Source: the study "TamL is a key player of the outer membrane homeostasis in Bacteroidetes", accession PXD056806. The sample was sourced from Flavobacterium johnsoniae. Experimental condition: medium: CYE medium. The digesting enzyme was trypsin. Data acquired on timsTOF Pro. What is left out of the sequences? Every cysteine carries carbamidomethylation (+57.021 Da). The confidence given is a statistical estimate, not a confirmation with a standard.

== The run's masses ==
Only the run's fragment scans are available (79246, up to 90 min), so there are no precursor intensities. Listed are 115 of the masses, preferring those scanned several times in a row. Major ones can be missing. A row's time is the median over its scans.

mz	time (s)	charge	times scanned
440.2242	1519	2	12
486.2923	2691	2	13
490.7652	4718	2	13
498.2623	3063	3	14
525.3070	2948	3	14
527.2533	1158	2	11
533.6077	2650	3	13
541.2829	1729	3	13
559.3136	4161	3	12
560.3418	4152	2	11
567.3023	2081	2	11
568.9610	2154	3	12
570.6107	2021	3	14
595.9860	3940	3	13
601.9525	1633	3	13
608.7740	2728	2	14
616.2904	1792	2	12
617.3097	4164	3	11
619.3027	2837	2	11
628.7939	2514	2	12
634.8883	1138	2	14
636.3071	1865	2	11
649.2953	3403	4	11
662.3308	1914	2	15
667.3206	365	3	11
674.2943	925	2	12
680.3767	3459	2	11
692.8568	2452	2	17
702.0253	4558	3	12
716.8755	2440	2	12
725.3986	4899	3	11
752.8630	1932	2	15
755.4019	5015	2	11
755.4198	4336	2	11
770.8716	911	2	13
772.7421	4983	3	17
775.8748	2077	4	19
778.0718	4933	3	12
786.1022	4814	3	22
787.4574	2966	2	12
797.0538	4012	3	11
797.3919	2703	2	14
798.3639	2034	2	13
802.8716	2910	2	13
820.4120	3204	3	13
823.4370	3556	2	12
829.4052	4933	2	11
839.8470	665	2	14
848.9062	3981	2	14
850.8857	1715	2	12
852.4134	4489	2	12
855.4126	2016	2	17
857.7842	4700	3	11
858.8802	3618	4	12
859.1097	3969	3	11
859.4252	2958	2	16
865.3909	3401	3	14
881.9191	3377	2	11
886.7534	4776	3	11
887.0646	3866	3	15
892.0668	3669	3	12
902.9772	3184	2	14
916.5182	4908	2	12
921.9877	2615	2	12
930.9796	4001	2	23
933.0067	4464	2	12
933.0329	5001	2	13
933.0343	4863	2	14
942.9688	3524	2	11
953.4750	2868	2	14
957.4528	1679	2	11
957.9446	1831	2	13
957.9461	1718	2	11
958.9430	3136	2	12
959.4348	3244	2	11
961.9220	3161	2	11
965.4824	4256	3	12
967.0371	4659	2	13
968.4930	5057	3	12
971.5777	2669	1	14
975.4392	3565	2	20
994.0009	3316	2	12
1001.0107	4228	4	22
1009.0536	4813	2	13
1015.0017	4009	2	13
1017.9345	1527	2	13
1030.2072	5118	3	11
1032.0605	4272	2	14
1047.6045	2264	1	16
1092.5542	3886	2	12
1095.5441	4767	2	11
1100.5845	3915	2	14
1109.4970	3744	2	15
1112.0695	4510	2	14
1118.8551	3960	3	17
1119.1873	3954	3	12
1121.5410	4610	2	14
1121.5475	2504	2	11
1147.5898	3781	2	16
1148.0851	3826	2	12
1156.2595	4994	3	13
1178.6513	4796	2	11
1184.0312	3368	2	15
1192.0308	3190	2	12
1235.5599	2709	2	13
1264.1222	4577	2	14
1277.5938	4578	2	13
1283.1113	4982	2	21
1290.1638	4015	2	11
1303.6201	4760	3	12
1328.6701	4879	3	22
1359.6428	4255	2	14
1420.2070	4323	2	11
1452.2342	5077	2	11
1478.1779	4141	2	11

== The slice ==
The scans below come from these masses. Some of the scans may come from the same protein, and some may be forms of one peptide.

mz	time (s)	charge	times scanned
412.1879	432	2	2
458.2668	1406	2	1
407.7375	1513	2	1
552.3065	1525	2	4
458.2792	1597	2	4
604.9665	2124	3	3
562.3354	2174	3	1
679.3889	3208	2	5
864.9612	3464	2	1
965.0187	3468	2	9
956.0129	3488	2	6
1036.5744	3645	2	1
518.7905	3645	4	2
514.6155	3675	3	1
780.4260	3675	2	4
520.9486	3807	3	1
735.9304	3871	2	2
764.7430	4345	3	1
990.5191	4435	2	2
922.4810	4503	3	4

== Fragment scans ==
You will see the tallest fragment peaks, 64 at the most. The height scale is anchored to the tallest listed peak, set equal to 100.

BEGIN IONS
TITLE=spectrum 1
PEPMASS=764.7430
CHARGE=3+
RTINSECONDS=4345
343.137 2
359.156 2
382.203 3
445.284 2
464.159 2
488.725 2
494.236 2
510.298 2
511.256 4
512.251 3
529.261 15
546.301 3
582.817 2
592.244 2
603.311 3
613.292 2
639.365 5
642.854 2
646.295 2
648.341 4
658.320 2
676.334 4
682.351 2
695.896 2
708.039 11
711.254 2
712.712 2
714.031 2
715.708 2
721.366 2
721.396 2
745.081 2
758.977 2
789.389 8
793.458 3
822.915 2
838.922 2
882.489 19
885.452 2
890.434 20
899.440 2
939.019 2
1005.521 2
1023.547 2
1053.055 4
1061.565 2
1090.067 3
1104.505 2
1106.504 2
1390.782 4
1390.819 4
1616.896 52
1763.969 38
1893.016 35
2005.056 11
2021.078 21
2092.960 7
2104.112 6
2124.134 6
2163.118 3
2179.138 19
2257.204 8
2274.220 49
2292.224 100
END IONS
Ions assigned: {"359.156": "TQE internal", "382.203": "b4-18", "510.298": "y4", "511.256": "b5-18", "529.261": "b5", "582.817": "y10^2", "639.365": "y11^2", "642.854": "b11^2", "658.320": "b6-18", "676.334": "b6", "695.896": "y12^2", "793.458": "y7", "882.489": "y15^2", "1053.055": "y18-17^2", "1061.565": "y18^2", "1090.067": "y19^2", "1390.819": "y12", "1616.896": "y14", "1763.969": "y15", "1893.016": "y16", "2021.078": "y17", "2104.112": "y18-18", "2179.138": "y19", "2292.224": "precursor"}
Proposed peptide: LGTQEFPEILRNTPSVYVTK (prob. 99%)

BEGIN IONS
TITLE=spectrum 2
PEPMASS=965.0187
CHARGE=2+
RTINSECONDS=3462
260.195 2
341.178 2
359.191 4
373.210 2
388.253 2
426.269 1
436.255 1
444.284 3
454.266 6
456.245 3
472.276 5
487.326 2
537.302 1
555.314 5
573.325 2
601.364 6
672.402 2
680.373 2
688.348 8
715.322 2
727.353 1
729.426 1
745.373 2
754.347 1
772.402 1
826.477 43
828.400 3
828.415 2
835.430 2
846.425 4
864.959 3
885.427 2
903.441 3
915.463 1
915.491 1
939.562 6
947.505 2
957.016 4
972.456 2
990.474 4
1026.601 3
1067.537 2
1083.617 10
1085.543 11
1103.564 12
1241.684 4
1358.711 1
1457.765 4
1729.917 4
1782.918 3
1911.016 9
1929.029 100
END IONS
Ions assigned: {"260.195": "y2", "341.178": "b4-18", "359.191": "b4", "373.210": "TGTI internal", "388.253": "y3", "444.284": "a5", "454.266": "b5-18", "472.276": "b5", "487.326": "y4", "555.314": "b6-18", "573.325": "b6", "601.364": "y5", "672.402": "y6", "688.348": "b7", "727.353": "b8-18", "729.426": "y7", "745.373": "b8", "826.477": "y8", "828.415": "b9-18", "846.425": "b9", "864.959": "y18^2", "885.427": "b10-18", "903.441": "b10", "915.491": "y19^2", "939.562": "y9", "972.456": "b11-18", "990.474": "b11", "1026.601": "y10", "1083.617": "y11", "1085.543": "b12-18", "1103.564": "b12", "1241.684": "y13", "1457.765": "y15", "1782.918": "b19", "1929.029": "precursor"}
Proposed peptide: VTGTITDGTGSLPGANVQIK (prob. 99%)

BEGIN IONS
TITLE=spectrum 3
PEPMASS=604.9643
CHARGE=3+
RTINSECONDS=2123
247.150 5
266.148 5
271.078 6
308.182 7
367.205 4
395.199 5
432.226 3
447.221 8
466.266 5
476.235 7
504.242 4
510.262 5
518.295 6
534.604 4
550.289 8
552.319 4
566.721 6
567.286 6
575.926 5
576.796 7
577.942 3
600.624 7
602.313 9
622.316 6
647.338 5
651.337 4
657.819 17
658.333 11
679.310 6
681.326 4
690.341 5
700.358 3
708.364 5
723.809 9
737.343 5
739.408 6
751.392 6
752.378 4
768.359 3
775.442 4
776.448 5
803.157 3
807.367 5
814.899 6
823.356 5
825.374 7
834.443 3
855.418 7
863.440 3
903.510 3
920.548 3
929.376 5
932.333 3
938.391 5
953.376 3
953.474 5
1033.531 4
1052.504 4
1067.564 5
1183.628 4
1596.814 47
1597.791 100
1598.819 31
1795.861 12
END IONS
Ions assigned: {"447.221": "PSVY internal", "476.235": "y10^2", "567.286": "y12-18^2", "647.338": "PSVYVT internal", "657.819": "y13^2", "679.310": "y7", "823.356": "y9", "1052.504": "y11", "1597.791": "y16"}
Proposed peptide: NTPSVYVTKSGGGFGDAR (prob. 90%)

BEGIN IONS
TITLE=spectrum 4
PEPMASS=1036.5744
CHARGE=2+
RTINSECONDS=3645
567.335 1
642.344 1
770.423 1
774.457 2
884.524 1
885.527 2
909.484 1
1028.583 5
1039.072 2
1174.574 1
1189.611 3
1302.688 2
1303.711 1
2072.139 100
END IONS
Ions assigned: {"642.344": "b6", "774.457": "y6", "1189.611": "y10", "1302.688": "y11", "2072.139": "precursor"}
Proposed peptide: AAEIKEKLGTQEFPEILR (prob. 60%)

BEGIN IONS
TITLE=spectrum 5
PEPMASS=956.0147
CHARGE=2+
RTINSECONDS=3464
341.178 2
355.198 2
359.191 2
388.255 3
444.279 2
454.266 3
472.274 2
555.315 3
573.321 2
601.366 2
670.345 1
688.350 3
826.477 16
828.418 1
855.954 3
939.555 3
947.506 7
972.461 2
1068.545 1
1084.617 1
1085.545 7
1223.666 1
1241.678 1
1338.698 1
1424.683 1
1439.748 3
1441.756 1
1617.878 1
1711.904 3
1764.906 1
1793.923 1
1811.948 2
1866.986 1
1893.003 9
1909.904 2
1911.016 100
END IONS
Compared with scan 2, this peptide measures about 18.01 Da lighter. The peaks in common include scan 2's b4, b5, b6, b7, y3, y5, y8 and y9. Shifted by that mass: scan 2's b11 to 972.461, b12 to 1085.545, b19 to 1764.906, y13 to 1223.666, y15 to 1439.748.
Ions assigned: {"341.178": "b4-18", "355.198": "GSLP internal", "359.191": "b4", "388.255": "y3", "444.279": "a5", "454.266": "b5-18", "472.274": "b5", "555.315": "b6-18", "573.321": "b6", "601.366": "y5", "670.345": "b7-18", "688.350": "b7", "826.477": "y8", "855.954": "y18^2", "939.555": "y9", "947.506": "precursor-17^2", "972.461": "b11", "1085.545": "b12", "1223.666": "y13", "1338.698": "y14", "1424.683": "b16", "1439.748": "y15", "1764.906": "b19", "1793.923": "y19-18", "1811.948": "y19", "1911.016": "precursor"}
Proposed peptide: VTGTITDGT[-18.0106]GSLPGANVQIK (prob. 50%); else VTGTITDGTGS[-18.0106]LPGANVQIK (prob. 25%); else VTGTITD[-18.0106]GTGSLPGANVQIK (prob. 10%)
Localization is not certain.

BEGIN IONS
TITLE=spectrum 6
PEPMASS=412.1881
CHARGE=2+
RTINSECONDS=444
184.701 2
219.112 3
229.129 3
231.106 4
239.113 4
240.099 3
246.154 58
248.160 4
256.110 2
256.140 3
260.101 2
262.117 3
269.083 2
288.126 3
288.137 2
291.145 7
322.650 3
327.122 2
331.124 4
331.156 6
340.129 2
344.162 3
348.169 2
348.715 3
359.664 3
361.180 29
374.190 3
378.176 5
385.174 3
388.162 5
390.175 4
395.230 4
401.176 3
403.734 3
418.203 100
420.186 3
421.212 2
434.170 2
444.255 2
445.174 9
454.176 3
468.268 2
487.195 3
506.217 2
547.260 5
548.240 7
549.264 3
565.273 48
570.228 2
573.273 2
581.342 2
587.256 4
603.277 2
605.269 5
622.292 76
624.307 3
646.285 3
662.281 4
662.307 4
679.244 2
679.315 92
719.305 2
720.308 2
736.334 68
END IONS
Ions assigned: {"229.129": "y2-17", "246.154": "y2", "262.117": "GGF internal", "331.156": "y7-18^2", "344.162": "y3-17", "359.664": "y8-18^2", "361.180": "y3", "388.162": "b5-18", "401.176": "y4-17", "418.203": "y4", "445.174": "b6-18", "547.260": "y5-18", "548.240": "y5-17", "565.273": "y5", "605.269": "y6-17", "622.292": "y6", "662.281": "y7-17", "679.315": "y7", "719.305": "y8-17", "736.334": "y8"}
Proposed peptide: SGGGFGDAR (prob. 99%)

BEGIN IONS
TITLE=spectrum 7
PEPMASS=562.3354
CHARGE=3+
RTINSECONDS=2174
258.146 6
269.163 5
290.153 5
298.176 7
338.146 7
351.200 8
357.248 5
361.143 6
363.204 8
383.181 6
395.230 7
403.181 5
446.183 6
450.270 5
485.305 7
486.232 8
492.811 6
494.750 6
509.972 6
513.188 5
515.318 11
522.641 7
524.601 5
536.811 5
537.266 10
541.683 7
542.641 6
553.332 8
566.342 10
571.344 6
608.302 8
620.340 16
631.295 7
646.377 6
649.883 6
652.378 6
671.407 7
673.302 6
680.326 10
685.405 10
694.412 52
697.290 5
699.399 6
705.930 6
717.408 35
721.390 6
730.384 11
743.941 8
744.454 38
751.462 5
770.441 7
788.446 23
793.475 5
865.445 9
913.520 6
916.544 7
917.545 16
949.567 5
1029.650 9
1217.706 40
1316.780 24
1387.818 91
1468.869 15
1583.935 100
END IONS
Ions assigned: {"258.146": "y2-18", "298.176": "b3", "351.200": "b4-18", "450.270": "b5-18", "515.318": "y9^2", "646.377": "y5", "649.883": "y12-18^2", "685.405": "y13-18^2", "694.412": "y13^2", "699.399": "y6-18", "717.408": "y6", "743.941": "y14^2", "770.441": "y7-18", "788.446": "y7", "916.544": "y8", "1217.706": "y11", "1316.780": "y12", "1387.818": "y13", "1468.869": "y14-18", "1583.935": "y15"}
Proposed peptide: TPVAVSTIKAAEIKEK (prob. 99%)

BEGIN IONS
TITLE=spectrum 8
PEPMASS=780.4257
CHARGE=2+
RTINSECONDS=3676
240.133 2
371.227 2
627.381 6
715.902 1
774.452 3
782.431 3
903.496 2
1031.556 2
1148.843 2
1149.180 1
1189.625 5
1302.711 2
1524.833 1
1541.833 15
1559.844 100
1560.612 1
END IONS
Ions assigned: {"240.133": "b2-18", "371.227": "b3", "627.381": "y5", "715.902": "y12^2", "774.452": "y6", "903.496": "y7", "1031.556": "y8", "1189.625": "y10", "1302.711": "y11", "1559.844": "precursor"}
Proposed peptide: EKLGTQEFPEILR (prob. 99%)

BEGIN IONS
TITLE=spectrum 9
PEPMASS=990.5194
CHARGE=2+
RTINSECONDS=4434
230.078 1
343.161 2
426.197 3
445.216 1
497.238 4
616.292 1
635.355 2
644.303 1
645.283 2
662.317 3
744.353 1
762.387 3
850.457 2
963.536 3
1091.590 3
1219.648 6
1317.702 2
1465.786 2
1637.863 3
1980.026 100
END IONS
Ions assigned: {"230.078": "b2", "343.161": "b3", "426.197": "b4-18", "497.238": "b5-18", "635.355": "y5", "644.303": "b6-18", "645.283": "b6-17", "662.317": "b6", "744.353": "b7-17", "850.457": "y7", "963.536": "y8", "1091.590": "y10", "1219.648": "y11", "1465.786": "y13", "1637.863": "y15", "1980.026": "precursor"}
Proposed peptide: NDLTAFVQGAISQQGFKR (prob. 60%); else DNLTAFVQGAISQQGFKR (prob. 35%)
The evidence is split between these peptides.

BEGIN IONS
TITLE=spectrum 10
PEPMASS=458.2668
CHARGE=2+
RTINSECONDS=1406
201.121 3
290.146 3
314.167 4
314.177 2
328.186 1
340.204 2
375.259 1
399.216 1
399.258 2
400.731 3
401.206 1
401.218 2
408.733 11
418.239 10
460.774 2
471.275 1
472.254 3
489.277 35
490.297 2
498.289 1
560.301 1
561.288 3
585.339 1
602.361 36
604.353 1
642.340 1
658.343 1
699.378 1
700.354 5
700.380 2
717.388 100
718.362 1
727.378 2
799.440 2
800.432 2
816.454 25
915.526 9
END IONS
Ions assigned: {"290.146": "y2", "314.167": "b3", "328.186": "VDI internal", "401.218": "y3-17", "408.733": "y7^2", "418.239": "y3", "471.275": "y4-18", "472.254": "y4-17", "489.277": "y4", "498.289": "b5", "585.339": "y5-17", "602.361": "y5", "699.378": "y6-18", "700.354": "y6-17", "717.388": "y6", "799.440": "y7-17", "816.454": "y7", "915.526": "precursor"}
Proposed peptide: VVDIAKDR (prob. 99%)

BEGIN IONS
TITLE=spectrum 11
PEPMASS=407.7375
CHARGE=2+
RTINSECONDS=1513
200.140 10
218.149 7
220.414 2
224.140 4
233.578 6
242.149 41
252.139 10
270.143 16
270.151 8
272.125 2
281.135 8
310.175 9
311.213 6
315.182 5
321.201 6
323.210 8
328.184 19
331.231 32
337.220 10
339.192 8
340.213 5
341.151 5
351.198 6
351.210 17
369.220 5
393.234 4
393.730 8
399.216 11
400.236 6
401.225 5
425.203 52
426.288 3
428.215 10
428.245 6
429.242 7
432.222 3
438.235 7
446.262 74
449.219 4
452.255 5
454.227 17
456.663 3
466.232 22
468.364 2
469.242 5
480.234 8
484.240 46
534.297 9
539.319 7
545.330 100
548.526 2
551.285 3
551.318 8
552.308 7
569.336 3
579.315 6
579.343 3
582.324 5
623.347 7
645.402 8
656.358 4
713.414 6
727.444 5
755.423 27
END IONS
Ions assigned: {"200.140": "y2-18", "218.149": "y2", "242.149": "a3", "252.139": "b3-18", "270.143": "b3", "328.184": "VDI internal", "331.231": "y3", "351.198": "b4-18", "369.220": "b4", "399.216": "precursor-17^2", "428.245": "y4-18", "429.242": "y4-17", "446.262": "y4", "466.232": "b5-18", "484.240": "b5", "545.330": "y5", "579.315": "b6-18", "727.444": "y7"}
Proposed peptide: ST[-18.0106]VVDIAK (prob. 70%); else S[-18.0106]TVVDIAK (prob. 20%)
Localization is not certain.

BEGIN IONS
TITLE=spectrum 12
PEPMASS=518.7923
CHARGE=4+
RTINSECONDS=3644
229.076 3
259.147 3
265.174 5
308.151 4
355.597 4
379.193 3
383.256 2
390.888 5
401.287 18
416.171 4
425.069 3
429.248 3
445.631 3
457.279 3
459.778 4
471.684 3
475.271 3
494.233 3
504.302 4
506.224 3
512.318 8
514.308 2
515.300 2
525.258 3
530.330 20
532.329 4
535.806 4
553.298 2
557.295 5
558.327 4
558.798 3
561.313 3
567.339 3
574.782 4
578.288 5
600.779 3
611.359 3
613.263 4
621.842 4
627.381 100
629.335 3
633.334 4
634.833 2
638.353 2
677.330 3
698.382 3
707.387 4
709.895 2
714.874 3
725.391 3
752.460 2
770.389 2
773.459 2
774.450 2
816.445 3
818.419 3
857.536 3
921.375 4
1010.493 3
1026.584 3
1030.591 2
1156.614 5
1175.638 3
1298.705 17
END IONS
Ions assigned: {"401.287": "y3", "506.224": "TQEF internal", "512.318": "y4-18", "530.330": "y4", "627.381": "y5", "707.387": "y12-17^2", "714.874": "b13-17^2", "774.450": "y6", "1298.705": "b12"}
Proposed peptide: AAEIKEKLGTQEFPEILR (prob. 60%)

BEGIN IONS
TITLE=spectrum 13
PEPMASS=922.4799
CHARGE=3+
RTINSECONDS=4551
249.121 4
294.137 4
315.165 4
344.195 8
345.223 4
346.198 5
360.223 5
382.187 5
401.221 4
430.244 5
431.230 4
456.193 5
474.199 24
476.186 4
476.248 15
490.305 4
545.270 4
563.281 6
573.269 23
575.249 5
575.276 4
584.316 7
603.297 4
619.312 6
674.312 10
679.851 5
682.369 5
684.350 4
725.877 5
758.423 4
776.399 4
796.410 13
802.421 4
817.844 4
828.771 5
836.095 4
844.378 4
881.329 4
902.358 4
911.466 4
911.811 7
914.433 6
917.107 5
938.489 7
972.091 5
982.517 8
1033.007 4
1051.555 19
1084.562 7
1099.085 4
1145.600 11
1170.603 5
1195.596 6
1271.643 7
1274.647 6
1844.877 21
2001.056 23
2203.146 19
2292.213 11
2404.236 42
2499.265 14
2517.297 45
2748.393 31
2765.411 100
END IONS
Ions assigned: {"249.121": "b2", "315.165": "LNS internal", "344.195": "b3-18", "476.248": "b4", "545.270": "b5-18", "563.281": "b5", "938.489": "y8", "1051.555": "y19^2", "1145.600": "y21^2", "2001.056": "y18", "2203.146": "y20", "2404.236": "y22", "2499.265": "y23-18", "2517.297": "y23", "2765.411": "precursor"}
Proposed peptide: FTLNSTTSTGEIVISYLGYENKTVK (prob. 90%)

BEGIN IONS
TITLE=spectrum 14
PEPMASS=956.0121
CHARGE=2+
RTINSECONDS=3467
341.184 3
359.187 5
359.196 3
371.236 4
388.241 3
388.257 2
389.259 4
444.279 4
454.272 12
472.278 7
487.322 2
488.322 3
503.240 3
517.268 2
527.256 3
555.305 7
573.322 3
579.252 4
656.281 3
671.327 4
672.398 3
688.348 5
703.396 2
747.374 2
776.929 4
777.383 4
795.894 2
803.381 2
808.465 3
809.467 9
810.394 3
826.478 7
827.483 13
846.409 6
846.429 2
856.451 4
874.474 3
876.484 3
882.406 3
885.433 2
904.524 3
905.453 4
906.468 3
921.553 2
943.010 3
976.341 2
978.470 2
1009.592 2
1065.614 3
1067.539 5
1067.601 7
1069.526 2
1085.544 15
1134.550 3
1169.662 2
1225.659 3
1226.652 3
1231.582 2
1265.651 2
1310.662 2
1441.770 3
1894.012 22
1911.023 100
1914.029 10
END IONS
Ions assigned: {"341.184": "b4-18", "359.196": "b4", "388.257": "y3", "444.279": "a5", "454.272": "b5-18", "472.278": "b5", "487.322": "y4", "555.305": "b6-18", "573.322": "b6", "672.398": "y6", "688.348": "b7", "776.929": "y16^2", "809.467": "y8-17", "826.478": "y8", "846.429": "b9", "885.433": "b10-18", "906.468": "y19^2", "1065.614": "y11", "1067.539": "b12-18", "1085.544": "b12", "1310.662": "b15", "1911.023": "precursor"}
Proposed peptide: VTGTITDGTGS[-18.0106]LPGANVQIK (prob. 45%); else VTGTITDGT[-18.0106]GSLPGANVQIK (prob. 30%)
Localization is not certain.

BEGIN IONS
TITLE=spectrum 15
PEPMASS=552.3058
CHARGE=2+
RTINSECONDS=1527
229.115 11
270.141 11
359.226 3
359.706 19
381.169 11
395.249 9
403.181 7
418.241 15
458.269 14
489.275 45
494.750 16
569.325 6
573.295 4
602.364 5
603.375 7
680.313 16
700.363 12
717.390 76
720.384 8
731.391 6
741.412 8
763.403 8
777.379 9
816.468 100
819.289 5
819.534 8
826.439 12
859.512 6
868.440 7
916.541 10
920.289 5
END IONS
Compared with scan 10, this peptide measures about 188.08 Da heavier. Shared peaks include that scan's y3, y4, y5, y6 and y7.
Ions assigned: {"270.141": "b3-18", "418.241": "y3", "458.269": "y8^2", "489.275": "y4", "602.364": "y5", "700.363": "y6-17", "717.390": "y6", "816.468": "y7"}
Proposed peptide: STVVDIAKDR (prob. 99%)

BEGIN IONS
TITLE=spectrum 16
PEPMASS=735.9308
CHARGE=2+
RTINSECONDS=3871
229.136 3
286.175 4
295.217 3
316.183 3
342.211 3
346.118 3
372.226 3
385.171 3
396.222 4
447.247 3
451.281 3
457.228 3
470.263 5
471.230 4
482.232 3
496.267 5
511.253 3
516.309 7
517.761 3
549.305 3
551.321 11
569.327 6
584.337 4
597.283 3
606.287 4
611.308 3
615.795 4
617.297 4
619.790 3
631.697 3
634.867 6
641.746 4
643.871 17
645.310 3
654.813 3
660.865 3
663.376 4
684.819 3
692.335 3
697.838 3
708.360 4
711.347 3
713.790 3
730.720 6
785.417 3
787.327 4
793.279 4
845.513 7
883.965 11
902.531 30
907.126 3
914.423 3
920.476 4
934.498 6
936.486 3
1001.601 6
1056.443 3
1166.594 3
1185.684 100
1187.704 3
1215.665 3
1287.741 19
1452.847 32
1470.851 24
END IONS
Ions assigned: {"286.175": "b3", "470.263": "b5", "551.321": "b6-18", "569.327": "b6", "584.337": "y12-18^2", "634.867": "y13-18^2", "643.871": "y13^2", "845.513": "y8", "902.531": "y9", "1001.601": "y10", "1185.684": "y12", "1470.851": "precursor"}
Proposed peptide: LATPSVGGTINIVTK (prob. 90%)

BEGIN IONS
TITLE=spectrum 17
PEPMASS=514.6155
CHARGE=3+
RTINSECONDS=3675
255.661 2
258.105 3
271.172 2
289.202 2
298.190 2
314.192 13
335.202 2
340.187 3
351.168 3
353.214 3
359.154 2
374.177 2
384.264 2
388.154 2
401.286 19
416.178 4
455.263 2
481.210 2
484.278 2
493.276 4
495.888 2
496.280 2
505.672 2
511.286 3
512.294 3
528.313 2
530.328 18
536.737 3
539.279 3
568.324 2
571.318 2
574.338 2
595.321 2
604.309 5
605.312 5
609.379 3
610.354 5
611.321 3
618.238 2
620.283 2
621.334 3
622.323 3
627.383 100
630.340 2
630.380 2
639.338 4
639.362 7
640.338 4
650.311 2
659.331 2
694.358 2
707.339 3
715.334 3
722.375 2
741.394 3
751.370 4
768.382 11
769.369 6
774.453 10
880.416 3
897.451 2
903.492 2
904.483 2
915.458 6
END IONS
Compared with scan 8, the neutral mass is about 18.01 Da lighter. The peaks in common include that scan's y5, y6 and y7. Moved by the same mass: that scan's b3 to 353.214.
Ions assigned: {"271.172": "y2-17", "314.192": "y5^2", "335.202": "b3-18", "340.187": "PEI internal", "353.214": "b3", "359.154": "TQE internal", "384.264": "y3-17", "401.286": "y3", "416.178": "GTQE internal", "493.276": "b5-18", "511.286": "b5", "530.328": "y4", "595.321": "y10^2", "609.379": "y5-18", "610.354": "y5-17", "621.334": "b6-18", "622.323": "b6-17", "627.383": "y5", "639.338": "b6", "751.370": "b7-17", "768.382": "b7", "774.453": "y6", "897.451": "b8-18", "903.492": "y7", "915.458": "b8"}
Proposed peptide: [-18.0106]-EKLGTQEFPEILR (prob. 65%)

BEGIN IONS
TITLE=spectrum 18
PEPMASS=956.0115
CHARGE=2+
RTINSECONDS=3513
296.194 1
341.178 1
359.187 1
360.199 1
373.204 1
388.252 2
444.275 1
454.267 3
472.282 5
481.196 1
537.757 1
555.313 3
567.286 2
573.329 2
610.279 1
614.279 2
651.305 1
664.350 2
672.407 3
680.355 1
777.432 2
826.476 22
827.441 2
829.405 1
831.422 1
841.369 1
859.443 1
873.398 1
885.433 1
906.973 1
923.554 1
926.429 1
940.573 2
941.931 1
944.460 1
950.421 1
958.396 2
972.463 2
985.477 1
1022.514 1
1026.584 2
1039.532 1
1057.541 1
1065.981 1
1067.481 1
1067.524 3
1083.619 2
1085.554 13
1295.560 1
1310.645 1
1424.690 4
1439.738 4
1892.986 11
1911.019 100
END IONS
Relative to scan 2, this peptide measures about 18.01 Da lighter. Recurring here: scan 2's b4, b5, b6, y3, y6, y8, y10 and y11. Moved by the same mass: that scan's b10 to 885.433, b11 to 972.463, b12 to 1085.554, y15 to 1439.738.
Ions assigned: {"341.178": "b4-18", "359.187": "b4", "388.252": "y3", "454.267": "b5-18", "472.282": "b5", "555.313": "b6-18", "567.286": "PGANVQ internal", "573.329": "b6", "672.407": "y6", "826.476": "y8", "827.441": "y17^2", "885.433": "b10", "944.460": "a11", "972.463": "b11", "1026.584": "y10", "1067.524": "b12-18", "1083.619": "y11", "1085.554": "b12", "1310.645": "b15", "1424.690": "b16", "1439.738": "y15", "1911.019": "precursor"}
Proposed peptide: VTGTITDGT[-18.0106]GSLPGANVQIK (prob. 50%); else VTGTITD[-18.0106]GTGSLPGANVQIK (prob. 25%); else VTGTIT[-18.0106]DGTGSLPGANVQIK (prob. 15%)
Localization is not certain.

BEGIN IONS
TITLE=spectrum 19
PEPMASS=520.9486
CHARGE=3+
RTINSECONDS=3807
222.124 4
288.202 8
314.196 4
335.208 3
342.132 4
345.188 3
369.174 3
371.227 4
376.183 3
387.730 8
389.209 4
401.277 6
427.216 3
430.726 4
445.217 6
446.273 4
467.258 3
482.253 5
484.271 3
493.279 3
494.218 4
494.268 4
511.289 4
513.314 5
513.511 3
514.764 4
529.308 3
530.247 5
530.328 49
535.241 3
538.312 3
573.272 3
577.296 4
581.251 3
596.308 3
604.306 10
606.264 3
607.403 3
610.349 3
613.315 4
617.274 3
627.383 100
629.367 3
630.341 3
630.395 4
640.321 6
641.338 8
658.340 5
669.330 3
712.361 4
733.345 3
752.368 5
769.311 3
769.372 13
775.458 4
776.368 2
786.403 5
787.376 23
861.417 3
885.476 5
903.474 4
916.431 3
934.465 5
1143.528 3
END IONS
Ions assigned: {"288.202": "y2", "314.196": "y5^2", "371.227": "b3", "387.730": "y6^2", "511.289": "b5-18", "529.308": "b5", "530.328": "y4", "610.349": "y5-17", "627.383": "y5", "640.321": "b6-18", "658.340": "b6", "769.372": "b7-18", "787.376": "b7", "885.476": "y7-18", "916.431": "b8-18", "934.465": "b8", "1143.528": "b10-17"}
Proposed peptide: EKLGTQ[+0.9840]EFPEILR (prob. 99%)

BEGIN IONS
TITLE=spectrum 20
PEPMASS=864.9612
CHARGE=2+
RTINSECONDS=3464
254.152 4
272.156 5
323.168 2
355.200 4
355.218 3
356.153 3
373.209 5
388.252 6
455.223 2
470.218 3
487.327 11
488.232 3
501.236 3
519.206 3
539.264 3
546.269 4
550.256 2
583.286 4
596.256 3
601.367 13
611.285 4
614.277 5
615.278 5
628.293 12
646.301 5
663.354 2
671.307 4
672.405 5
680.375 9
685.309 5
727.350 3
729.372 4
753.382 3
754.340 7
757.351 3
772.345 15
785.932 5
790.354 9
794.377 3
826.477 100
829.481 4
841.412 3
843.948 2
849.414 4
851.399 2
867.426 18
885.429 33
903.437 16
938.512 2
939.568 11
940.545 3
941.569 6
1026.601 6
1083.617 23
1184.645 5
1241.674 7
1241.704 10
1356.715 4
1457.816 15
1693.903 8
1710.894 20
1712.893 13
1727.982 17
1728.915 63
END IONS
Relative to scan 2, the neutral mass is about 200.12 Da lighter. Shared peaks include that scan's y4, y5, y6, y8, y9, y10, y11 and y13. Moved by the same mass: that scan's b5 to 272.156 (b3 here), b6 to 373.209 (b4 here), b7 to 488.232 (b5 here), b9 to 646.301 (b7 here), b11 to 790.354 (b9 here).
Ions assigned: {"254.152": "b3-18", "272.156": "b3", "355.200": "b4-18", "373.209": "b4", "388.252": "y3", "470.218": "b5-18", "487.327": "y4", "488.232": "b5", "601.367": "y5", "628.293": "b7-18", "646.301": "b7", "672.405": "y6", "685.309": "b8-18", "729.372": "y15^2", "772.345": "b9-18", "785.932": "y16^2", "790.354": "b9", "826.477": "y8", "885.429": "b10-18", "903.437": "b10", "939.568": "y9", "1026.601": "y10", "1083.617": "y11", "1184.645": "y12", "1241.674": "y13", "1356.715": "y14", "1728.915": "precursor"}
Proposed peptide: GTITDGTGSLPGANVQIK (prob. 99%)

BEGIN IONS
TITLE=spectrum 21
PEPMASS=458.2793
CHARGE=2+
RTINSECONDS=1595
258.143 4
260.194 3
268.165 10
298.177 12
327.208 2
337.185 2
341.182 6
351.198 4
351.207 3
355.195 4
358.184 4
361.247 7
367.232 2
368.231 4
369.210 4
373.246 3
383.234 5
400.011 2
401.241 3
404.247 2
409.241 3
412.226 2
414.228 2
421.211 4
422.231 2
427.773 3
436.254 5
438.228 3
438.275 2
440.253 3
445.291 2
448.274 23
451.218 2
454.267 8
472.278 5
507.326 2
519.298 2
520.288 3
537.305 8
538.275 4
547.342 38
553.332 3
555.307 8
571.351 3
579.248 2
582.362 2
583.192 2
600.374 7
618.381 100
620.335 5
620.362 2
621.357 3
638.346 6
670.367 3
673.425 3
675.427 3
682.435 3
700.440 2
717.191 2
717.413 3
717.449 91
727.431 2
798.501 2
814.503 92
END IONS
Compared with scan 7, the neutral mass is about 769.44 Da lighter. Shared peaks include scan 7's b3. Shifted by that mass: that scan's y11 to 448.274 (y4 here), y12 to 547.342 (y5 here), y13 to 618.381 (y6 here), y15 to 814.503 (y8 here).
Ions assigned: {"258.143": "AVS internal", "260.194": "y2", "268.165": "PVA internal", "298.177": "b3", "351.207": "b4-18", "361.247": "y3", "367.232": "PVAV internal", "369.210": "b4", "401.241": "VSTI internal", "448.274": "y4", "454.267": "PVAVS internal", "537.305": "b6-18", "547.342": "y5", "555.307": "b6", "600.374": "y6-18", "618.381": "y6", "638.346": "b7-18", "717.449": "y7", "814.503": "y8"}
Proposed peptide: TPVAVSTIK (prob. 99%)

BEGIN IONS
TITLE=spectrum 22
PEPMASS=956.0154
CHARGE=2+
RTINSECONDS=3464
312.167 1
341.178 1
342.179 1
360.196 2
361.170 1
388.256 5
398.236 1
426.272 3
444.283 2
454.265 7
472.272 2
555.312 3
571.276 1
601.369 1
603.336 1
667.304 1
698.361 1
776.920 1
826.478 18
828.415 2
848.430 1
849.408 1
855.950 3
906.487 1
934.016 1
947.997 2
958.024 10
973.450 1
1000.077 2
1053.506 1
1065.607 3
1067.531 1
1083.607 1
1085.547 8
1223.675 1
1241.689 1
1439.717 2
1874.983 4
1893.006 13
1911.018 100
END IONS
Ions assigned: {"341.178": "b4-18", "342.179": "NVQ internal", "388.256": "y3", "444.283": "a5", "454.265": "b5-18", "472.272": "b5", "555.312": "b6", "601.369": "y5", "776.920": "y16^2", "826.478": "y8", "828.415": "b9", "855.950": "y18^2", "906.487": "y19^2", "1065.607": "y11-18", "1067.531": "b12-18", "1083.607": "y11", "1085.547": "b12", "1223.675": "y13-18", "1241.689": "y13", "1911.018": "precursor"}
Proposed peptide: VTGTIT[-18.0106]DGTGSLPGANVQIK (prob. 25%); else VTGTITD[-18.0106]GTGSLPGANVQIK (prob. 10%)
Localization is not certain.

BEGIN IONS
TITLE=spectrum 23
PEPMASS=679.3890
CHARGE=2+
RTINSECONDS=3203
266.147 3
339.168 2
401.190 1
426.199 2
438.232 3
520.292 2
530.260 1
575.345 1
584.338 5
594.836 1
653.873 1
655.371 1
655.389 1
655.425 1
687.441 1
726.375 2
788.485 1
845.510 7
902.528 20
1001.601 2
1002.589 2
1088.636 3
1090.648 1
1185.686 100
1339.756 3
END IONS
Compared with scan 16, this peptide measures about 113.08 Da lighter. Recurring here: scan 16's y8, y9, y10 and y12.
Ions assigned: {"339.168": "b4-18", "438.232": "b5-18", "584.338": "y12-18^2", "687.441": "y6", "788.485": "y7", "845.510": "y8", "902.528": "y9", "1001.601": "y10", "1088.636": "y11", "1185.686": "y12"}
Proposed peptide: ATPSVGGTINIVTK (prob. 99%)

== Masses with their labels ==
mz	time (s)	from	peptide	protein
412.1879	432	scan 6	SGGGFGDAR	SusC-like TonB-dependent receptor (A5FLZ8)
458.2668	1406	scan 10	VVDIAKDR	SusC-like TonB-dependent receptor (A5FLZ8)
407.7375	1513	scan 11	ST[-18.0106]VVDIAK (site uncertain)	SusC-like TonB-dependent receptor (A5FLZ8)
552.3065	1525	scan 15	STVVDIAKDR	SusC-like TonB-dependent receptor (A5FLZ8)
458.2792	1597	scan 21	TPVAVSTIK	SusC-like TonB-dependent receptor (A5FLZ8)
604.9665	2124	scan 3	NTPSVYVTKSGGGFGDAR	SusC-like TonB-dependent receptor (A5FLZ8)
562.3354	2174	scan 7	TPVAVSTIKAAEIKEK	SusC-like TonB-dependent receptor (A5FLZ8)
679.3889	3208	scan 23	ATPSVGGTINIVTK	SusC-like TonB-dependent receptor (A5FLZ8)
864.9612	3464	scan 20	GTITDGTGSLPGANVQIK	SusC-like TonB-dependent receptor (A5FLZ8)
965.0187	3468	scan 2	VTGTITDGTGSLPGANVQIK	SusC-like TonB-dependent receptor (A5FLZ8)
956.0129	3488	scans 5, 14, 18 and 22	VTGTITDGT[-18.0106]GSLPGANVQIK (site uncertain)	SusC-like TonB-dependent receptor (A5FLZ8)
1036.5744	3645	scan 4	AAEIKEKLGTQEFPEILR (uncertain)	SusC-like TonB-dependent receptor (A5FLZ8), if the peptide is right
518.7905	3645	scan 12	AAEIKEKLGTQEFPEILR (uncertain)	SusC-like TonB-dependent receptor (A5FLZ8), if the peptide is right
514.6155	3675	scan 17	[-18.0106]-EKLGTQEFPEILR (uncertain)	SusC-like TonB-dependent receptor (A5FLZ8), if the peptide is right
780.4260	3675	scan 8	EKLGTQEFPEILR	SusC-like TonB-dependent receptor (A5FLZ8)
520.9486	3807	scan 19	EKLGTQ[+0.9840]EFPEILR	SusC-like TonB-dependent receptor (A5FLZ8)
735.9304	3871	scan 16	LATPSVGGTINIVTK	SusC-like TonB-dependent receptor (A5FLZ8)
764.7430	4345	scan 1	LGTQEFPEILRNTPSVYVTK	SusC-like TonB-dependent receptor (A5FLZ8)
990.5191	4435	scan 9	NDLTAFVQGAISQQGFKR (uncertain)	a variant or close relative of SusC-like TonB-dependent receptor (A5FLZ8), if the peptide is right
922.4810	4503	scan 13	FTLNSTTSTGEIVISYLGYENKTVK	SusC-like TonB-dependent receptor (A5FLZ8)

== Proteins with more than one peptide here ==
- Scans 1, 2, 3, 5, 6, 7, 8, 10, 11, 13, 15, 16, 18, 19, 20, 21 and 23: 14 peptides of SusC-like TonB-dependent receptor (Fjoh_0736, A5FLZ8). These scans cover residues 26-45, 59-83, 112-121, 123-167 and 221-235 of its 942 residues. Scans 4, 9, 12, 14, 17 and 22 may belong here too.